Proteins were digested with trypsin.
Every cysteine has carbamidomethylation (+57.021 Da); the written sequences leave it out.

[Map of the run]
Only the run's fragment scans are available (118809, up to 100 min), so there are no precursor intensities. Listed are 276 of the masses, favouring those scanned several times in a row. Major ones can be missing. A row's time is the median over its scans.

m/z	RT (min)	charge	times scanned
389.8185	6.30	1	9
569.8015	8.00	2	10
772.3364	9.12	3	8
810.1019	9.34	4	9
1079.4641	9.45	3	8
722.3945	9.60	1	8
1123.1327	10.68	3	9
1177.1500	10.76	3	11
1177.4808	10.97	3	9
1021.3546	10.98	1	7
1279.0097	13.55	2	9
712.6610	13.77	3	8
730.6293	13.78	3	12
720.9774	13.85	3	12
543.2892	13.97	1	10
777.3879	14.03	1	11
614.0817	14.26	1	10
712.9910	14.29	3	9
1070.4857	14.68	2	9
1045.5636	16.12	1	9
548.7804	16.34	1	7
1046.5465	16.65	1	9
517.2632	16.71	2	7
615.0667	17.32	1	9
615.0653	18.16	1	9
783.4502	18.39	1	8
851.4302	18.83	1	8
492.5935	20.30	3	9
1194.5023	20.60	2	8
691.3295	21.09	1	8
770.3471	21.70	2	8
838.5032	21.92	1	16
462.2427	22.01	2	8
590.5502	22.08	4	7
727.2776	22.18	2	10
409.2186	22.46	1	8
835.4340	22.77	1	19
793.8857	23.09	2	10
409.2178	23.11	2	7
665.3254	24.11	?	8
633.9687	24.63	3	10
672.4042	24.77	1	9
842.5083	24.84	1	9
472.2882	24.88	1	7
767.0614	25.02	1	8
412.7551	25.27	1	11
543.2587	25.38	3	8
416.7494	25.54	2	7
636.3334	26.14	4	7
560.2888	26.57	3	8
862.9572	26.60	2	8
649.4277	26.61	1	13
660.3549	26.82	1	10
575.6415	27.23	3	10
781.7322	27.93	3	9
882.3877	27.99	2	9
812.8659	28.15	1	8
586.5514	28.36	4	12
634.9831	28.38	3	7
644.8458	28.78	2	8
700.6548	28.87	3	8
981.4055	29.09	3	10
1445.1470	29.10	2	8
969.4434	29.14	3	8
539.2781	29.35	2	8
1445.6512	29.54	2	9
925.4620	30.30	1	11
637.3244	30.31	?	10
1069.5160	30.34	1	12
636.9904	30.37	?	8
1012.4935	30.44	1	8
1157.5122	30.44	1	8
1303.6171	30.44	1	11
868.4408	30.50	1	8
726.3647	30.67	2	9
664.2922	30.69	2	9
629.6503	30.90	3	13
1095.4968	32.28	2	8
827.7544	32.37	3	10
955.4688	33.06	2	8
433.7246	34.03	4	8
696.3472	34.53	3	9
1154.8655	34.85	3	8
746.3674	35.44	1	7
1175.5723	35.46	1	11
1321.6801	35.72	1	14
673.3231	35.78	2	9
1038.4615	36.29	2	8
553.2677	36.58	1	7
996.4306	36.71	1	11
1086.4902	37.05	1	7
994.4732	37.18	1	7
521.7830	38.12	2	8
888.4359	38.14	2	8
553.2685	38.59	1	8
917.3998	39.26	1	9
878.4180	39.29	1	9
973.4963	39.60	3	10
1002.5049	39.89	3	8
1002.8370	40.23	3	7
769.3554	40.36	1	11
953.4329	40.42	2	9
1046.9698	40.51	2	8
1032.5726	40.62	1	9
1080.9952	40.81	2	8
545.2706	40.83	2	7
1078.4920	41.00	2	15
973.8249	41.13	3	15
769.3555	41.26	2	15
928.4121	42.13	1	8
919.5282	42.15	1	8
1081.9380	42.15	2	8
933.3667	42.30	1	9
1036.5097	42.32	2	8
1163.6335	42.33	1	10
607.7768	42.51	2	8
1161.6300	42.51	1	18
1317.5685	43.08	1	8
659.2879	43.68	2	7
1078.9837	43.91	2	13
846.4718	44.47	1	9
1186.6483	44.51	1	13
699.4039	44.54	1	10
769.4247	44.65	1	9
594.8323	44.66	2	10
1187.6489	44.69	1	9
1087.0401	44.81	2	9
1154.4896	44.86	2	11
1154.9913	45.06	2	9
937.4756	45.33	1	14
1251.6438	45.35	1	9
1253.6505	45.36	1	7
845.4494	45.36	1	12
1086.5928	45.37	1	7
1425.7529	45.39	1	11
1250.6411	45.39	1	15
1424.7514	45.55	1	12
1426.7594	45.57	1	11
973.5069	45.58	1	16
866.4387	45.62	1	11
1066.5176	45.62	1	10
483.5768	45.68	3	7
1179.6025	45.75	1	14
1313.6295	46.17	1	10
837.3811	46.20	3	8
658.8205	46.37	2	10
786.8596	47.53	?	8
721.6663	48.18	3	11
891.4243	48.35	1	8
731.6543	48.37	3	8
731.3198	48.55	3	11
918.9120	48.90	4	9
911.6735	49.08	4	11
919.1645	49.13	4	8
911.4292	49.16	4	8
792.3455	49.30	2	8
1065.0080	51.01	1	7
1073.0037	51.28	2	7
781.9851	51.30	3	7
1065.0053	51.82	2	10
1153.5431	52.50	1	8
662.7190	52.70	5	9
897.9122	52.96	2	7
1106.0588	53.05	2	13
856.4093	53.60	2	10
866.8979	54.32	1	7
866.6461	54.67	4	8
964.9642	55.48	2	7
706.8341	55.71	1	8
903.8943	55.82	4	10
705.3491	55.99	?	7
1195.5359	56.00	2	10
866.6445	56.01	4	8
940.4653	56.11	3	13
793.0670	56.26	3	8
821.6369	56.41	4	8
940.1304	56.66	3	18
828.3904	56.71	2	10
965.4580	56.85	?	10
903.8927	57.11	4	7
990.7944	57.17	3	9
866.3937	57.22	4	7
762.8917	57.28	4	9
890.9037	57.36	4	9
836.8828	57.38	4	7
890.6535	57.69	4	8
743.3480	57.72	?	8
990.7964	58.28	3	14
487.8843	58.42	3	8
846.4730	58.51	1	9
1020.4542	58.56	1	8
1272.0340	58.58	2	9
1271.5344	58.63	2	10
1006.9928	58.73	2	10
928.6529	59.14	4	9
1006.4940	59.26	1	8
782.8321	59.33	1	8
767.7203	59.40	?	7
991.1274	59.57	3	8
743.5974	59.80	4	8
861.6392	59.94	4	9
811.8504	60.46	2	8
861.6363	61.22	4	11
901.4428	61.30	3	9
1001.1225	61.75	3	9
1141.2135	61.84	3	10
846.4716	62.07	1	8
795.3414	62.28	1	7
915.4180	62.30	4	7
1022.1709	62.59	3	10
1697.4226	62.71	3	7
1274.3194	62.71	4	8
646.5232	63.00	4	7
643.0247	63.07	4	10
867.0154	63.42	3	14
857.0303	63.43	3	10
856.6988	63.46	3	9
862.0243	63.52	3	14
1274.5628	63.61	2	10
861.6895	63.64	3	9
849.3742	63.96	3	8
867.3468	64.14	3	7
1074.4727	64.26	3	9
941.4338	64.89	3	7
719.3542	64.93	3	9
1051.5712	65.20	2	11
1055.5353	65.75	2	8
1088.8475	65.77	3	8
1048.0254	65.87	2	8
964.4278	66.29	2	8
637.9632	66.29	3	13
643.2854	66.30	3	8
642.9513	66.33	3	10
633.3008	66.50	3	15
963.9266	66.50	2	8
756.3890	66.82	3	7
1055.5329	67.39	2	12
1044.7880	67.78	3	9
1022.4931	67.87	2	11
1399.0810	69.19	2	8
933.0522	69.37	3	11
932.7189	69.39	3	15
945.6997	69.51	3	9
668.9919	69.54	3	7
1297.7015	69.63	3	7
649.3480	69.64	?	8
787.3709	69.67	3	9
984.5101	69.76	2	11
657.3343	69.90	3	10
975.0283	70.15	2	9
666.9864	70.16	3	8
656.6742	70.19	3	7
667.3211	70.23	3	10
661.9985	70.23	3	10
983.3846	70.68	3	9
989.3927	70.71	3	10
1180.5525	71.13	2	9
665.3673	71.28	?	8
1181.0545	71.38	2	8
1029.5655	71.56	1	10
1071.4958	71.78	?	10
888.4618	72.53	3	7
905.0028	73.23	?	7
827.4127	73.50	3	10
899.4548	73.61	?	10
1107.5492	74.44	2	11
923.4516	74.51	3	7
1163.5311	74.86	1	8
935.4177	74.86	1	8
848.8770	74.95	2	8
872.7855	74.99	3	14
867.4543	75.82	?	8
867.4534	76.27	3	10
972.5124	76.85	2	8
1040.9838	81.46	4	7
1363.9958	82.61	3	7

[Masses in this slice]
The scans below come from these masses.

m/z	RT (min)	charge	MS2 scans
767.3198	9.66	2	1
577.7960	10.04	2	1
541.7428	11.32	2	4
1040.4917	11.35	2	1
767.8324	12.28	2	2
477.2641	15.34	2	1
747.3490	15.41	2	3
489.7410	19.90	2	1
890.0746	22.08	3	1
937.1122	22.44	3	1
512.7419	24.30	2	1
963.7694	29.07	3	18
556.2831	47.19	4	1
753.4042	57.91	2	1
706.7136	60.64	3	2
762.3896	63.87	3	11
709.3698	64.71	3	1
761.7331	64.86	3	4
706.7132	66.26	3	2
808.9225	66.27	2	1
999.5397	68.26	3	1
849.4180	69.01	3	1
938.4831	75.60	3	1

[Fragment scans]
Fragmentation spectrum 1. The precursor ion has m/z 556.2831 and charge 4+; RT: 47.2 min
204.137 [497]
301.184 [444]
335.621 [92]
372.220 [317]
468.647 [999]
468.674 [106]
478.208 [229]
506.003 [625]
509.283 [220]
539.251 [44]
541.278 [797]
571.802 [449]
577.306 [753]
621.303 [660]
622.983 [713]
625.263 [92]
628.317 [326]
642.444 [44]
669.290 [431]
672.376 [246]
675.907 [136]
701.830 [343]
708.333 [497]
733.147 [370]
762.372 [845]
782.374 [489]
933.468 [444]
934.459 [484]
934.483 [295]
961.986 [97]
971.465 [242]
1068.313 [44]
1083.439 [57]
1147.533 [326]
Top candidate: TTPGPTGRPSEWGEFLHAPGK [probable, 90%]
Explained peaks:
| m/z | ion |
|---|---|
| 204.137 | y2 |
| 301.184 | y3 |
| 372.220 | y4 |
| 509.283 | y5 |
| 541.278 | b11²⁺ |
| 933.468 | y17²⁺ |
| 934.483 | b10-H2O |
| 961.986 | y18²⁺ |

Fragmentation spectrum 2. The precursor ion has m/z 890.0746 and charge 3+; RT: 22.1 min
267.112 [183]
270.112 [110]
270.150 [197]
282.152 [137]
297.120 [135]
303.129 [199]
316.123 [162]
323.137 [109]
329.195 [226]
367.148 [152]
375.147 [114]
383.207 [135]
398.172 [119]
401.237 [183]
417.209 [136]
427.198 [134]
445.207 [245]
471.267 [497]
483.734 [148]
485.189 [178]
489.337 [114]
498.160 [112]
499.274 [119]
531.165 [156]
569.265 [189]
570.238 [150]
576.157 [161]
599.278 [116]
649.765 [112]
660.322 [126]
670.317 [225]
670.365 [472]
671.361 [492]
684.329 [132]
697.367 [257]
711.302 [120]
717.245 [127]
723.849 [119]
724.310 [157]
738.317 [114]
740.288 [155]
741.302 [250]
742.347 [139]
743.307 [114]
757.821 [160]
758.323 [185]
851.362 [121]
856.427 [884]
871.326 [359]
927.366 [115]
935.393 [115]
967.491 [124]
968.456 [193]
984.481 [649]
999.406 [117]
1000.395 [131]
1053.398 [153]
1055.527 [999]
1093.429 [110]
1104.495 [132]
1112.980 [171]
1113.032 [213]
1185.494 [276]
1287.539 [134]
Top candidate: AASSQPGAGGGGDGNMQAVAQGEGAAAAGPR [probable, 90%]
Explained peaks:
| m/z | ion |
|---|---|
| 303.129 | internal-SSQ |
| 329.195 | y3 |
| 383.207 | y4-NH3 |
| 417.209 | a5 |
| 427.198 | b5-H2O |
| 445.207 | b5 |
| 471.267 | y5 |
| 483.734 | y11-H2O²⁺ |
| 599.278 | b7 |
| 670.317 | b8 |
| 670.365 | y8 |
| 856.427 | y10 |
| 984.481 | y11 |
| 1055.527 | y12 |

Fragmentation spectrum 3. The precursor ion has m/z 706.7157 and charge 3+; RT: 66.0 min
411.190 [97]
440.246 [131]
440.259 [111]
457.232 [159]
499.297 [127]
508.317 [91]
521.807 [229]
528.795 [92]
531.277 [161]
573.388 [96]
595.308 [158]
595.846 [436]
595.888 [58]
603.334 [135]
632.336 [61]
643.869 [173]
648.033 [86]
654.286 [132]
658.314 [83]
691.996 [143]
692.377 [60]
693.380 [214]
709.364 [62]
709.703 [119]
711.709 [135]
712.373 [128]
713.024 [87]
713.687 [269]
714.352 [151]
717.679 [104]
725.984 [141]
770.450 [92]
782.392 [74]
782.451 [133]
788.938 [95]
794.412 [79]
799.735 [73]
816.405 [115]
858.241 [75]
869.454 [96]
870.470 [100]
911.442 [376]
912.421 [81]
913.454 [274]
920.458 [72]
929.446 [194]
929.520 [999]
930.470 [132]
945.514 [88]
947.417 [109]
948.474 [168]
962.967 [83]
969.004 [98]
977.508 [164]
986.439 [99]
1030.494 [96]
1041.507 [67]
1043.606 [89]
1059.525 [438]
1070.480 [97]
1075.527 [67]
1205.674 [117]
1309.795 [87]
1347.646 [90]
Top candidate: not identified

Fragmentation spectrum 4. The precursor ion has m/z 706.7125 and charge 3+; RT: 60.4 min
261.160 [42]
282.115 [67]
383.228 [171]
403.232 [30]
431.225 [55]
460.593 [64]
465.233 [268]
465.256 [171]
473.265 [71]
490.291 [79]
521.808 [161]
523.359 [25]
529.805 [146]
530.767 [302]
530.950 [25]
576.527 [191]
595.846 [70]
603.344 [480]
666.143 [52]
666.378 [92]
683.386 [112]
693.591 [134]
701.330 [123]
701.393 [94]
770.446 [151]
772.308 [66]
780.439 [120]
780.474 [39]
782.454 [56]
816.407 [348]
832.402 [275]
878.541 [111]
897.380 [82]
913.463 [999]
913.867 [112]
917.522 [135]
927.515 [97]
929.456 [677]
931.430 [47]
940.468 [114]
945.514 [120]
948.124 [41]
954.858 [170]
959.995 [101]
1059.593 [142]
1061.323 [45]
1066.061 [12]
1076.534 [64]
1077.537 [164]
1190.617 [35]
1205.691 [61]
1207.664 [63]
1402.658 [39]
Top candidate: no confident match

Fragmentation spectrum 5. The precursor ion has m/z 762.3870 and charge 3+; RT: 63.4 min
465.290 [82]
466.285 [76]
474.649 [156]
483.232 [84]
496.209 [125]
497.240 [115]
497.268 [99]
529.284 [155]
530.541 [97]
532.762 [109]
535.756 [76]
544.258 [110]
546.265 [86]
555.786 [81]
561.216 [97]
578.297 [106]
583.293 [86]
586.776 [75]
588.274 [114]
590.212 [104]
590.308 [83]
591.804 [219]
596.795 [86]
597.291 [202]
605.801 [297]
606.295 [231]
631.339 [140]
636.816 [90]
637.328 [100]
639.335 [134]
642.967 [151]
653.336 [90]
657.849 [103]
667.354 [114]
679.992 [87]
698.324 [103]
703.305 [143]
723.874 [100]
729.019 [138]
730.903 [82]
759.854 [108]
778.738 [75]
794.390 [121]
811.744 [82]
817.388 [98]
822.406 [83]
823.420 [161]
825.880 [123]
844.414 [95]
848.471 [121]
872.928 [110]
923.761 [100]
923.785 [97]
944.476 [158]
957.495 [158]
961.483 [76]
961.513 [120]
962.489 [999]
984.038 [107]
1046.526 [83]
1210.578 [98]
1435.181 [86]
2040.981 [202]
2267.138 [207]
Top candidate: IITHPNFN(+0.98)GNTLDN(+0.98)DIMLIK [outside chance, 30%]
Explained peaks:
| m/z | ion |
|---|---|
| 465.290 | b4 |
| 529.284 | y9-H2O²⁺ |
| 546.265 | b10-H2O²⁺ |
| 596.795 | b11-H2O²⁺ |
| 597.291 | b11-NH3²⁺ |
| 605.801 | b11²⁺ |
| 637.328 | y11-NH3²⁺ |
| 653.336 | b12-H2O²⁺ |
| 825.880 | b15-H2O²⁺ |
| 944.476 | y8-H2O |
| 962.489 | y8 |
| 1210.578 | b11 |
| 2040.981 | y18-H2O |

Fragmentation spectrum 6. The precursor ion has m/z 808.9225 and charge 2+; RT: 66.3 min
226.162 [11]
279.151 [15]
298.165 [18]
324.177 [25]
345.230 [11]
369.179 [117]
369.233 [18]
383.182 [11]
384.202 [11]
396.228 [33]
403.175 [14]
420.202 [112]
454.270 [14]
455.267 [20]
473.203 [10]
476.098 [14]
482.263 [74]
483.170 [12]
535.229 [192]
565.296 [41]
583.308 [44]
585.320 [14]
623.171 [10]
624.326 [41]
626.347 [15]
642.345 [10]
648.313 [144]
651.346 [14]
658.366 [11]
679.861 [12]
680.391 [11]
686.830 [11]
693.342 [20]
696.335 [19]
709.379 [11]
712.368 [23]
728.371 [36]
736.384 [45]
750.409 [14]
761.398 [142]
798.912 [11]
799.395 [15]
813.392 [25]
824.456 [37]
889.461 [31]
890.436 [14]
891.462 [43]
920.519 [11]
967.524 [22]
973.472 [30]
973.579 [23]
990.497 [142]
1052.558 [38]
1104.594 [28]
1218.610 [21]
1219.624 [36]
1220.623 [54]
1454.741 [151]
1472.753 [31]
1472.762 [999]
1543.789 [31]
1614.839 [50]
Top candidate: no confident match

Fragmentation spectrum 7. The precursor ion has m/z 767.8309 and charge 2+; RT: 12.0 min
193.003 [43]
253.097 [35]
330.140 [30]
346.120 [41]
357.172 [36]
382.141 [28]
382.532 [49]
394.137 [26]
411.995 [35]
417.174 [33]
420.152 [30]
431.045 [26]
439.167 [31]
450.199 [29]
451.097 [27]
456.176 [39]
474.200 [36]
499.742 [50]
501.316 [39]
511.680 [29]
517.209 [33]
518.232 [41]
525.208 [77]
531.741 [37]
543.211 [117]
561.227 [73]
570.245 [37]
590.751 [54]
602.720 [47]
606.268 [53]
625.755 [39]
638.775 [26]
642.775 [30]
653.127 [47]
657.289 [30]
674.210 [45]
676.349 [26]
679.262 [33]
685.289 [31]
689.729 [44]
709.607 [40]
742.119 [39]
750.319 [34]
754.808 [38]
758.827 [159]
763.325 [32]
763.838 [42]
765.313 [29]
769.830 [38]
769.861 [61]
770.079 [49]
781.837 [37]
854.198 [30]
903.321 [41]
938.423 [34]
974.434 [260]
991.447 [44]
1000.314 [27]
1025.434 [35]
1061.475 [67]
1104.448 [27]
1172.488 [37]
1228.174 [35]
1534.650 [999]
Top candidate: GSGSGQSPSSGQHGTGF [favoured, 75%]
Explained peaks:
| m/z | ion |
|---|---|
| 330.140 | internal-GSGQ |
| 456.176 | b6-H2O |
| 474.200 | b6 |
| 518.232 | y5 |
| 543.211 | b7-H2O |
| 561.227 | b7 |
| 685.289 | b16²⁺ |
| 758.827 | p-H2O²⁺ |
| 974.434 | y10 |
| 1061.475 | y11 |
| 1172.488 | y12-NH3 |
| 1534.650 | p |

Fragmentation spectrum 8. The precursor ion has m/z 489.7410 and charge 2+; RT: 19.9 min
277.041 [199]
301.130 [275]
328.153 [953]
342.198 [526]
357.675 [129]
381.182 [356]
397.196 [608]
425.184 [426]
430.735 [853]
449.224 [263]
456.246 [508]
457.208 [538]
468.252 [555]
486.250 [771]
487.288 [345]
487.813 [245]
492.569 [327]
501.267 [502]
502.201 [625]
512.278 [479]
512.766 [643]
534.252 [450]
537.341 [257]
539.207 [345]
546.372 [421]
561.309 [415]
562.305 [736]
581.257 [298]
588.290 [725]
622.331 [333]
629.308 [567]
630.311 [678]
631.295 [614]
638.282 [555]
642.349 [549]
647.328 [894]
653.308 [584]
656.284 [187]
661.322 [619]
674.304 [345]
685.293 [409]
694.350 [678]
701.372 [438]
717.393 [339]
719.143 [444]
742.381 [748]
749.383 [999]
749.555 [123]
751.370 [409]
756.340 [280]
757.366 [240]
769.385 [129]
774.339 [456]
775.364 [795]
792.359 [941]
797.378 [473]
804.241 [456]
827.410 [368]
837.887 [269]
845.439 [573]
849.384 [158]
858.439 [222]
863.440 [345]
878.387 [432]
Top candidate: none found

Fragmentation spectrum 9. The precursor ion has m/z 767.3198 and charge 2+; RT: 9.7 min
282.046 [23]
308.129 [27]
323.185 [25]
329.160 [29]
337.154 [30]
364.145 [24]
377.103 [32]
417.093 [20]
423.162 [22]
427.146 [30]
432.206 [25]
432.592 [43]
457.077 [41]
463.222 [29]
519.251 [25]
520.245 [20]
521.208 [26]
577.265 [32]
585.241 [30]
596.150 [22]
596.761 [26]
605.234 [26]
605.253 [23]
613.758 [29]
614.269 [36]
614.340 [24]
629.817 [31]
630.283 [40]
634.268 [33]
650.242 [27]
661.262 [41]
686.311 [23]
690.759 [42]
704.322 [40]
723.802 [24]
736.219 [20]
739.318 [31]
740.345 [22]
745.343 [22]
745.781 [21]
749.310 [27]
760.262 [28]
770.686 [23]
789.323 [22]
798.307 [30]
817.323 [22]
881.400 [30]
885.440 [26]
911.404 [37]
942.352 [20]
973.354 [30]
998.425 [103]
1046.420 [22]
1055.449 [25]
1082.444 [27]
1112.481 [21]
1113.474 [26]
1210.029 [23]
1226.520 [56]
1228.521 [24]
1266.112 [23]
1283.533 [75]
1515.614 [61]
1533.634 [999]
Top candidate: GSYGGGGSGGGYGGGSGSR [secure, 99%]
Explained peaks:
| m/z | ion |
|---|---|
| 308.129 | b3 |
| 463.222 | y5 |
| 520.245 | y6 |
| 577.265 | y7 |
| 585.241 | y15²⁺ |
| 605.234 | b8-H2O |
| 605.253 | y16-NH3²⁺ |
| 613.758 | y16²⁺ |
| 740.345 | y8 |
| 911.404 | y11 |
| 998.425 | y12 |
| 1055.449 | y13 |
| 1112.481 | y14 |
| 1226.520 | y16 |
| 1533.634 | p |

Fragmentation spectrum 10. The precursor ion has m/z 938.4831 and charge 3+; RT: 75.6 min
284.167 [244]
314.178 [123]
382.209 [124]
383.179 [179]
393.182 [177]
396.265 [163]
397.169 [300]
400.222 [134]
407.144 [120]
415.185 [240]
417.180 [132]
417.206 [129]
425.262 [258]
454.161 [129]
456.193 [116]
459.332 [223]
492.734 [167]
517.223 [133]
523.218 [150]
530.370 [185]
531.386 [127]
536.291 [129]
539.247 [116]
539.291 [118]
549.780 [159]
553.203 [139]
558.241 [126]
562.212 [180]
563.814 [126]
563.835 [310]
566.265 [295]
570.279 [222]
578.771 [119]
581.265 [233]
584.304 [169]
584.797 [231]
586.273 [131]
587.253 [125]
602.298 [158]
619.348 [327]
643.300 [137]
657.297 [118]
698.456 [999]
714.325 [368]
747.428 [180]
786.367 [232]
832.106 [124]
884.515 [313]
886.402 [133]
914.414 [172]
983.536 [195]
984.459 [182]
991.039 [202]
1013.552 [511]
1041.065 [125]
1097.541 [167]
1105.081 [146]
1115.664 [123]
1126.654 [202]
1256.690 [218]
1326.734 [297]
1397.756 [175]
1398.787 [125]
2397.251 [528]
Top candidate: GDFPTSEVEAAGAALAAELEADPAAALKK [probable, 90%]
Explained peaks:
| m/z | ion |
|---|---|
| 415.185 | internal-PTSE |
| 417.180 | b4 |
| 459.332 | y4 |
| 530.370 | y5 |
| 563.835 | y11²⁺ |
| 587.253 | b6-H2O |
| 619.348 | y12-H2O²⁺ |
| 643.300 | internal-PTSEVE |
| 698.456 | y7 |
| 747.428 | y15-NH3²⁺ |
| 832.106 | y26³⁺ |
| 884.515 | y9 |
| 991.039 | y21²⁺ |
| 1013.552 | y10 |
| 1105.081 | y23²⁺ |
| 1126.654 | y11 |
| 1326.734 | y13 |
| 1397.756 | y14 |
| 2397.251 | y25 |

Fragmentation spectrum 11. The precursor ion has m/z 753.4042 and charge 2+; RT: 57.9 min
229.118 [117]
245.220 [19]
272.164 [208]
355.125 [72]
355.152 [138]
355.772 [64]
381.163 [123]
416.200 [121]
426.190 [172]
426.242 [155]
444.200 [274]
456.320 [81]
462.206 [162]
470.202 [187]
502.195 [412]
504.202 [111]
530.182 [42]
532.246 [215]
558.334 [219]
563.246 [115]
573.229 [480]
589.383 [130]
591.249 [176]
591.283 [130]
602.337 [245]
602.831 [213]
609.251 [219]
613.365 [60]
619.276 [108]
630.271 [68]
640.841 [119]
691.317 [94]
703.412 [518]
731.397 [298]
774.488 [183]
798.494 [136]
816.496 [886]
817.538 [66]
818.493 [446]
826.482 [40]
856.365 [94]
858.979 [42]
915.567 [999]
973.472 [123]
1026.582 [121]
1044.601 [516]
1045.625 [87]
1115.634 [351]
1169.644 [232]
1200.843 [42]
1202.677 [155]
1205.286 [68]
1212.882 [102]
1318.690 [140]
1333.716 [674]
Top candidate: ATMSAEVLDALTKR [secure, 99%]
Explained peaks:
| m/z | ion |
|---|---|
| 229.118 | internal-EV |
| 444.200 | b5-H2O |
| 462.206 | b5 |
| 558.334 | y10²⁺ |
| 573.229 | b6-H2O |
| 591.249 | b6 |
| 703.412 | y6 |
| 798.494 | y7-H2O |
| 816.496 | y7 |
| 915.567 | y8 |
| 1026.582 | y9-H2O |
| 1044.601 | y9 |
| 1115.634 | y10 |
| 1202.677 | y11 |
| 1333.716 | y12 |

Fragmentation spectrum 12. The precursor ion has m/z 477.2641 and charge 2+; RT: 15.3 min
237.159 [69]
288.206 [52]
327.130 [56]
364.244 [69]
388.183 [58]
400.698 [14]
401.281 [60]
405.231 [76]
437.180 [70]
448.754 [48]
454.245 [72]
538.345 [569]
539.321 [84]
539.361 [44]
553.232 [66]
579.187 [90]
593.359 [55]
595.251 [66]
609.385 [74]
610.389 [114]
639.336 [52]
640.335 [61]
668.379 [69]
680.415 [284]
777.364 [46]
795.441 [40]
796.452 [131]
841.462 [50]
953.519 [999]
Top candidate: GTDAAHILR [secure, 99%]
Explained peaks:
| m/z | ion |
|---|---|
| 288.206 | y2 |
| 327.130 | b4-H2O |
| 401.281 | y3 |
| 448.754 | y8²⁺ |
| 538.345 | y4 |
| 553.232 | b6 |
| 609.385 | y5 |
| 680.415 | y6 |
| 795.441 | y7 |

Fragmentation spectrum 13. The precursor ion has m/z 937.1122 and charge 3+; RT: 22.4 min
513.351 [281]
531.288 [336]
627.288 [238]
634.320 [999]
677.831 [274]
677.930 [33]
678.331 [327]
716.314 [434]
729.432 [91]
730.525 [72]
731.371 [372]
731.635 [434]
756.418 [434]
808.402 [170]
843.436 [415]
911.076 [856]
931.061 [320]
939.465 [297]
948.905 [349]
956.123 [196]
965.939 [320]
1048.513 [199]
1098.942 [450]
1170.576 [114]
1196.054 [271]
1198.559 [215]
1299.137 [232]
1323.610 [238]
Top candidate: AGSSGEQVQSPVAQESPPTESPQPATSR [probable, 90%]
Explained peaks:
| m/z | ion |
|---|---|
| 531.288 | y5 |
| 634.320 | y12²⁺ |
| 677.831 | y13²⁺ |
| 678.331 | y13²⁺+i |
| 716.314 | b8 |
| 843.436 | y8 |
| 1170.576 | y11 |
| 1198.559 | b13 |

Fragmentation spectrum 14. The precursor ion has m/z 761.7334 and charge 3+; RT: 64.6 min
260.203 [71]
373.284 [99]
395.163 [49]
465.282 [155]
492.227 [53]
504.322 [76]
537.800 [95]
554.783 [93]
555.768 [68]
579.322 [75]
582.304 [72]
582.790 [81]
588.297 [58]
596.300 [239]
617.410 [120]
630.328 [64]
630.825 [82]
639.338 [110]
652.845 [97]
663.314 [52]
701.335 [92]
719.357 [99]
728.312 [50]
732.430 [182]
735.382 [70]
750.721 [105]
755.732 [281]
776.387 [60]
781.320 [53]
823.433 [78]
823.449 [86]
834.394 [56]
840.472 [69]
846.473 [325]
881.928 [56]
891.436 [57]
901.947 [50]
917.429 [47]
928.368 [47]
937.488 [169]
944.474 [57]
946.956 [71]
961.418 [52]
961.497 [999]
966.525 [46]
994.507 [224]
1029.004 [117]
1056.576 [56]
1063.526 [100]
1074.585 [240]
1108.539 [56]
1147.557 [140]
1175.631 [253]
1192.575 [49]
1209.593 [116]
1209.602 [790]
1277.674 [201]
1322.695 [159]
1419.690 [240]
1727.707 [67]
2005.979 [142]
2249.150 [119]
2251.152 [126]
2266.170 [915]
Top candidate: IITHPNFNGNTLDNDIMLIK [secure, 99%]
Explained peaks:
| m/z | ion |
|---|---|
| 373.284 | y3 |
| 465.282 | b4 |
| 504.322 | y4 |
| 537.800 | y9²⁺ |
| 554.783 | b10²⁺ |
| 579.322 | y10-H2O²⁺ |
| 596.300 | b11-H2O²⁺ |
| 617.410 | y5 |
| 652.845 | b12-H2O²⁺ |
| 719.357 | b13²⁺ |
| 732.430 | y6 |
| 755.732 | p-H2O³⁺ |
| 776.387 | b14²⁺ |
| 823.449 | b7 |
| 846.473 | y7 |
| 881.928 | b16-NH3²⁺ |
| 937.488 | b8 |
| 944.474 | y8-NH3 |
| 946.956 | b17-H2O²⁺ |
| 961.497 | y8 |
| 994.507 | b9 |
| 1029.004 | y18²⁺ |
| 1056.576 | y9-H2O |
| 1074.585 | y9 |
| 1108.539 | b10 |
| 1175.631 | y10 |
| 1192.575 | b11-NH3 |
| 1209.602 | b11 |
| 1322.695 | b12 |
| 1419.690 | b13-H2O |
| 2005.979 | b18-H2O |

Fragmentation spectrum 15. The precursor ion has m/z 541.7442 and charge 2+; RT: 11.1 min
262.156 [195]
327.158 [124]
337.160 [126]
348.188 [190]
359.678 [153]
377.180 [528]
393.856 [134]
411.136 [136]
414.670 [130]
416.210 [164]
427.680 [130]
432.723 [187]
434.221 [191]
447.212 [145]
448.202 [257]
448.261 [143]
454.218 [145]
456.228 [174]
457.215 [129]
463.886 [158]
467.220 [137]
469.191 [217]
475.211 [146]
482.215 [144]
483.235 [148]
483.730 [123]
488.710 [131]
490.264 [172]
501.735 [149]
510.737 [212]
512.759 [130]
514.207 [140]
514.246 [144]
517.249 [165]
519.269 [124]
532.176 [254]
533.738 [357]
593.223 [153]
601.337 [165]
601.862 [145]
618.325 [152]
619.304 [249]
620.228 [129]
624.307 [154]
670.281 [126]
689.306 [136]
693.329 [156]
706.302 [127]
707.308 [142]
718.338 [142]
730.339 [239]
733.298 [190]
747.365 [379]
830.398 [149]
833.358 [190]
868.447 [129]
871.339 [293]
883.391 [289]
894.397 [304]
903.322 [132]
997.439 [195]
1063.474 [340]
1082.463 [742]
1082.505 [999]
Top candidate: STM(+15.99)QELN(+0.98)SR [probable, 90%]
Explained peaks:
| m/z | ion |
|---|---|
| 262.156 | y2 |
| 377.180 | y3 |
| 490.264 | y4 |
| 593.223 | b5 |
| 619.304 | y5 |
| 706.302 | b6 |
| 730.339 | y6-NH3 |
| 747.365 | y6 |
| 830.398 | y7-CH4SO |
| 894.397 | y7 |

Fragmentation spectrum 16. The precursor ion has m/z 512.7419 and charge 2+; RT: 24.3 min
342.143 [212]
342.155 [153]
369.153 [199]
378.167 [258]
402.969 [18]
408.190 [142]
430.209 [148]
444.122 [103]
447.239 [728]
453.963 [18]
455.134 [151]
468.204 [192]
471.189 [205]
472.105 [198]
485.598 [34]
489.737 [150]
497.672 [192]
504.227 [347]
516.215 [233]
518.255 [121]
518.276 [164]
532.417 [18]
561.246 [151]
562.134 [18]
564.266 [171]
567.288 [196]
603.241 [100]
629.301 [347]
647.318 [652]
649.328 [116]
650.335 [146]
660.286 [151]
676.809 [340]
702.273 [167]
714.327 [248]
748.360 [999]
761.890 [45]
Top candidate: EFTEAWNK [secure, 98%]
Explained peaks:
| m/z | ion |
|---|---|
| 378.167 | b3 |
| 430.209 | y3-NH3 |
| 447.239 | y3 |
| 504.227 | p-NH3²⁺ |
| 518.276 | y4 |
| 629.301 | y5-H2O |
| 647.318 | y5 |
| 748.360 | y6 |

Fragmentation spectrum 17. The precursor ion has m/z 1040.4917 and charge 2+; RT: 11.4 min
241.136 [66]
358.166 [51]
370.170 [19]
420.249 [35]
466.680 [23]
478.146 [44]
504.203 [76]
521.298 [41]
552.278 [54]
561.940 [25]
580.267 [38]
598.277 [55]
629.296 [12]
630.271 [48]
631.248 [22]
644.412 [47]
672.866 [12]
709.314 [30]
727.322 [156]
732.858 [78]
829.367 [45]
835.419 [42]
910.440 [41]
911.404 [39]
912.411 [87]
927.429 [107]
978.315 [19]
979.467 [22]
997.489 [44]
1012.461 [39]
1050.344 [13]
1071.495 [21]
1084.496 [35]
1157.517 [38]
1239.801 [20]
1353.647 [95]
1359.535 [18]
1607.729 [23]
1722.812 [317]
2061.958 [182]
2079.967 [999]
Top candidate: LDEPGSQPSTASGGSSTTATTK [probable, 90%]
Explained peaks:
| m/z | ion |
|---|---|
| 358.166 | b3 |
| 370.170 | internal-PGSQ |
| 420.249 | y4 |
| 521.298 | y5 |
| 709.314 | b7-H2O |
| 727.322 | b7 |
| 732.858 | y16-NH3²⁺ |
| 835.419 | y9-H2O |
| 910.440 | y10 |
| 911.404 | b9 |
| 979.467 | y11-H2O |
| 997.489 | y11 |
| 1012.461 | b10 |
| 1353.647 | y15 |
| 1607.729 | y18-H2O |
| 1722.812 | y19 |
| 2079.967 | p |

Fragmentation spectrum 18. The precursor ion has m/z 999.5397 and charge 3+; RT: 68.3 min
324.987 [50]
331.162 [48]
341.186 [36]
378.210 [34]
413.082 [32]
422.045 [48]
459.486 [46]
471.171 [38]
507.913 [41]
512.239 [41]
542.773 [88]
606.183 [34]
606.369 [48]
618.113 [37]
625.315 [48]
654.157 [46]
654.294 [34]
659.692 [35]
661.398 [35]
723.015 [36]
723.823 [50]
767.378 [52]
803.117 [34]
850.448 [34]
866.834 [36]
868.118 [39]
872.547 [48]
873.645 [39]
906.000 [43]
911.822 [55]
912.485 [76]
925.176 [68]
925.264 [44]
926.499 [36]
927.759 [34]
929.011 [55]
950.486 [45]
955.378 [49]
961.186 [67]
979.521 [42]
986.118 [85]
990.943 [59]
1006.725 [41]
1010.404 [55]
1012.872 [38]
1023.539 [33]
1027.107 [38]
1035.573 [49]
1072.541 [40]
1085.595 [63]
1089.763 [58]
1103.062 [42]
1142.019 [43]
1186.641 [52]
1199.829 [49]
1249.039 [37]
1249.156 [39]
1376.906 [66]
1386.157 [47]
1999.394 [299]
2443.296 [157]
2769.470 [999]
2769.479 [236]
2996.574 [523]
Top candidate: VQPASAATTTLFGNVEQAPKDPILGITEK [uncertain, 60%]
Explained peaks:
| m/z | ion |
|---|---|
| 331.162 | internal-SAAT |
| 378.210 | b4-H2O |
| 1023.539 | b11-H2O |
| 1085.595 | y20²⁺ |
| 1186.641 | y22²⁺ |
| 1249.156 | y24-NH3²⁺ |
| 2443.296 | y23 |
| 2769.470 | y27 |

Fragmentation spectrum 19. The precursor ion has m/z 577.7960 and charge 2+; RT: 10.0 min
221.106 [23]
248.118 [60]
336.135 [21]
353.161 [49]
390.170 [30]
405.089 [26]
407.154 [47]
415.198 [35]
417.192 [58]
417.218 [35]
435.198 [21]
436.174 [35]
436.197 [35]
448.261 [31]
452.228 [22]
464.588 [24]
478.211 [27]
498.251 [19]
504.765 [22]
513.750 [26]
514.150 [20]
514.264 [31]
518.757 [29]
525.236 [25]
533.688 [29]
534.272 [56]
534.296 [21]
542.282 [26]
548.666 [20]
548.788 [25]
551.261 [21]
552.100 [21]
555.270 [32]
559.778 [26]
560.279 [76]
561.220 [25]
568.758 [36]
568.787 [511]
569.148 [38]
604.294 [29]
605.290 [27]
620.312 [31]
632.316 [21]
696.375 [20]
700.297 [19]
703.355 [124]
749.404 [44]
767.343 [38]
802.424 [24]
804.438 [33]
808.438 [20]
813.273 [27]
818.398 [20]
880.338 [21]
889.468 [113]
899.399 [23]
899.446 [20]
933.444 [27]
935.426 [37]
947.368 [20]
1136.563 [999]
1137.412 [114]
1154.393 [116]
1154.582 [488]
Top candidate: QHSVVSTPDGK [probable, 90%]
Explained peaks:
| m/z | ion |
|---|---|
| 248.118 | b2-H2O |
| 336.135 | b3-NH3 |
| 353.161 | b3 |
| 435.198 | b4-NH3 |
| 452.228 | b4 |
| 504.765 | y10-H2O²⁺ |
| 534.272 | b5-NH3 |
| 568.787 | p-H2O²⁺ |
| 604.294 | y6 |
| 620.312 | b6-H2O |
| 703.355 | y7 |
| 802.424 | y8 |
| 889.468 | y9 |
| 933.444 | b9-H2O |
| 1154.582 | p |

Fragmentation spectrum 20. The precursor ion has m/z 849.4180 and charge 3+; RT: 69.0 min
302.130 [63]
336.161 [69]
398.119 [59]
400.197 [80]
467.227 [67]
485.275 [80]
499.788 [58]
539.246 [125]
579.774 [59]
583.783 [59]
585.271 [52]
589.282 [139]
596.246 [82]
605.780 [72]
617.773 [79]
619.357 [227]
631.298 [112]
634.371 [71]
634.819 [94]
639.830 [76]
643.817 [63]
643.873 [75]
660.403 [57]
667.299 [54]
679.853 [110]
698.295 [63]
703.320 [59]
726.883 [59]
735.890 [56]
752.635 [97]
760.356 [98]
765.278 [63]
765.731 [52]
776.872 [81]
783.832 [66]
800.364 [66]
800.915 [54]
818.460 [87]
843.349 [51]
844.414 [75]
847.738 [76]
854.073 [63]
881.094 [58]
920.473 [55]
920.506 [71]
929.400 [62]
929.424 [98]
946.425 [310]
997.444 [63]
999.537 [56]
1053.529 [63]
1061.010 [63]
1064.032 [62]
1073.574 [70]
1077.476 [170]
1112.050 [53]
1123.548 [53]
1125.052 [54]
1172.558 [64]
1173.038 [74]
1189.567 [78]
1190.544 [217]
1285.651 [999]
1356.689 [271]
Top candidate: INSETQSWMLAPDGPTQAPSFLR [probable, 90%]
Explained peaks:
| m/z | ion |
|---|---|
| 619.357 | y5 |
| 634.819 | y12-NH3²⁺ |
| 726.883 | y14-NH3²⁺ |
| 760.356 | b7 |
| 800.915 | y15²⁺ |
| 818.460 | y7 |
| 929.400 | b8-NH3 |
| 946.425 | b8 |
| 999.537 | y9-NH3 |
| 1073.574 | y10 |
| 1077.476 | b9 |
| 1172.558 | b10-H2O |
| 1190.544 | b10 |
| 1285.651 | y12 |
| 1356.689 | y13 |

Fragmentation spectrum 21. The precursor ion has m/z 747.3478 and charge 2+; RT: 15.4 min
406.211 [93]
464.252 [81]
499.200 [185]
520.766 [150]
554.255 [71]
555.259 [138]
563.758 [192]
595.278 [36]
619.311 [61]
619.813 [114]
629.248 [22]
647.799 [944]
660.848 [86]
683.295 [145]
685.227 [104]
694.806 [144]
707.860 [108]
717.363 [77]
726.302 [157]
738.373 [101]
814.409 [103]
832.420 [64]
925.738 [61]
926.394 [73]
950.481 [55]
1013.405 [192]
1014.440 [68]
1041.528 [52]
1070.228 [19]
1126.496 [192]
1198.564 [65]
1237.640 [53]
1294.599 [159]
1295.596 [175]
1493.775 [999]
Top candidate: AQPALSNEEEYSR [secure, 99%]
Explained peaks:
| m/z | ion |
|---|---|
| 464.252 | b5-NH3 |
| 554.255 | y4 |
| 563.758 | y9²⁺ |
| 647.799 | y11²⁺ |
| 683.295 | y5 |
| 926.394 | y7 |
| 1013.405 | y8 |
| 1126.496 | y9 |
| 1294.599 | y11 |
| 1295.596 | y11+i |

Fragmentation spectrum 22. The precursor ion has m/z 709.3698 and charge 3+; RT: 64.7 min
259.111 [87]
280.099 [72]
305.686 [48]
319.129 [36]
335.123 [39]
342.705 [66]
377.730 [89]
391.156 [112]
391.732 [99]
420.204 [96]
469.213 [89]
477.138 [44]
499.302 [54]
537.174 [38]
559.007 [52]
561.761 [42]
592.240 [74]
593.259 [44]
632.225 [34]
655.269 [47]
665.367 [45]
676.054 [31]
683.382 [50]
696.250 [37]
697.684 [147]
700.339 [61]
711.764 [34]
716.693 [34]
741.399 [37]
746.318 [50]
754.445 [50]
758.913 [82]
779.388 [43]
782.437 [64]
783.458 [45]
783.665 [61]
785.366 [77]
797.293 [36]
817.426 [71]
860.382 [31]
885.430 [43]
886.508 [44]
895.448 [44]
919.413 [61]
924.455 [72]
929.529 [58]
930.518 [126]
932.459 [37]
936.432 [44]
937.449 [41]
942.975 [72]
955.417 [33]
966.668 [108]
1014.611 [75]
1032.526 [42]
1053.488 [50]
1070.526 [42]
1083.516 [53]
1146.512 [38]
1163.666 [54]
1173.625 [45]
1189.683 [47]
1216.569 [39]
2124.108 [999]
Top candidate: RTVAAPSVFIFPPSDEQLK, carrying an aluminium ion in place of three protons (+23.958 Da) at an undetermined site [uncertain, 40%]
Explained peaks:
| m/z | ion |
|---|---|
| 391.732 | b8²⁺ |
| 469.213 | y8²⁺ |
| 499.302 | b5 |
| 665.367 | b7-H2O |
| 683.382 | b7 |
| 782.437 | b8 |
| 885.430 | y16²⁺ |
| 919.413 | y8-H2O |
| 929.529 | b9 |
| 1189.683 | b11 |

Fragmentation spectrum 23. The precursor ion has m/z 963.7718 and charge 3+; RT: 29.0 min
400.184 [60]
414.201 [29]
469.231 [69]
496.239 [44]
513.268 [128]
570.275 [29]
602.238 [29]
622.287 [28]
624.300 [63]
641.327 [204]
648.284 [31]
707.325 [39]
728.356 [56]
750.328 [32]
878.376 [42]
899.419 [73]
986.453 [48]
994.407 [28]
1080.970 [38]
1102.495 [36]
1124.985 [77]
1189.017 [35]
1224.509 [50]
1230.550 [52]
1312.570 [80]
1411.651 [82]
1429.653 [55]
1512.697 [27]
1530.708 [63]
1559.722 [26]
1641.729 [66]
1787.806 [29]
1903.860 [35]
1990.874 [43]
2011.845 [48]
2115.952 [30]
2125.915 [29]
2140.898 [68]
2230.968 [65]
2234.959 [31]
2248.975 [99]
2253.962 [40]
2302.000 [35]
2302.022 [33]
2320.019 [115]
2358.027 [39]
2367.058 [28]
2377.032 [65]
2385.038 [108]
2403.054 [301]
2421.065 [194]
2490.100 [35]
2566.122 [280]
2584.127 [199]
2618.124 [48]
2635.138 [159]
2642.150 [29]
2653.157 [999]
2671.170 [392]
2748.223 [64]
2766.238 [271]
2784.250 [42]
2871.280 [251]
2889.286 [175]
Top candidate: VDNALQSGNSQESVTEQDSKDSTYSLS [secure, 99%]
Explained peaks:
| m/z | ion |
|---|---|
| 400.184 | b4 |
| 414.201 | internal-DNAL |
| 469.231 | y4 |
| 496.239 | b5-NH3 |
| 513.268 | b5 |
| 570.275 | y5 |
| 624.300 | b6-NH3 |
| 641.327 | b6 |
| 728.356 | b7 |
| 899.419 | b9 |
| 986.453 | b10 |
| 1102.495 | y10 |
| 1124.985 | y21²⁺ |
| 1189.017 | y22²⁺ |
| 1230.550 | y11 |
| 1312.570 | b13-H2O |
| 1411.651 | b14-H2O |
| 1429.653 | b14 |
| 1512.697 | b15-H2O |
| 1530.708 | b15 |
| 1559.722 | y14 |
| 1641.729 | b16-H2O |
| 1787.806 | b17 |
| 1903.860 | y17 |
| 1990.874 | y18 |
| 2230.968 | y21-H2O |
| 2248.975 | y21 |
| 2302.000 | b22-H2O |
| 2320.019 | b22 |
| 2377.032 | y22 |
| 2403.054 | b23-H2O |
| 2421.065 | b23 |
| 2490.100 | y23 |
| 2566.122 | b24-H2O |
| 2584.127 | b24 |
| 2653.157 | b25-H2O |
| 2671.170 | b25 |
| 2766.238 | b26-H2O |
| 2784.250 | b26 |
| 2889.286 | p |

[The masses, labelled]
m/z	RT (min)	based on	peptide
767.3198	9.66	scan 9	GSYGGGGSGGGYGGGSGSR
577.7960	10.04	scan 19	QHSVVSTPDGK
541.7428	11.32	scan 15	STM(+15.99)QELN(+0.98)SR
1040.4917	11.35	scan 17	LDEPGSQPSTASGGSSTTATTK
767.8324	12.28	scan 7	GSGSGQSPSSGQHGTGF (uncertain)
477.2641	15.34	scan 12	GTDAAHILR
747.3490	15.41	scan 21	AQPALSNEEEYSR
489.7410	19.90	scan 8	unknown
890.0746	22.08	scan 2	AASSQPGAGGGGDGNMQAVAQGEGAAAAGPR
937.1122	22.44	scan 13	AGSSGEQVQSPVAQESPPTESPQPATSR
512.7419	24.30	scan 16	EFTEAWNK
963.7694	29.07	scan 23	VDNALQSGNSQESVTEQDSKDSTYSLS
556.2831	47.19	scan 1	TTPGPTGRPSEWGEFLHAPGK
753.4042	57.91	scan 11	ATMSAEVLDALTKR
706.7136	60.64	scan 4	unknown
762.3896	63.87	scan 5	IITHPNFN(+0.98)GNTLDN(+0.98)DIMLIK (only a guess)
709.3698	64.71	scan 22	RTVAAPSVFIFPPSDEQLK with an aluminium ion in place of three protons (+23.958 Da) (unlocalised) (only a guess)
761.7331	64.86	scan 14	IITHPNFNGNTLDNDIMLIK
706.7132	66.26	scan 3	unknown
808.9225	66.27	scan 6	unknown
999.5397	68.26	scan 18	VQPASAATTTLFGNVEQAPKDPILGITEK (uncertain)
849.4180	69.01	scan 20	INSETQSWMLAPDGPTQAPSFLR
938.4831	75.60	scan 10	GDFPTSEVEAAGAALAAELEADPAAALKK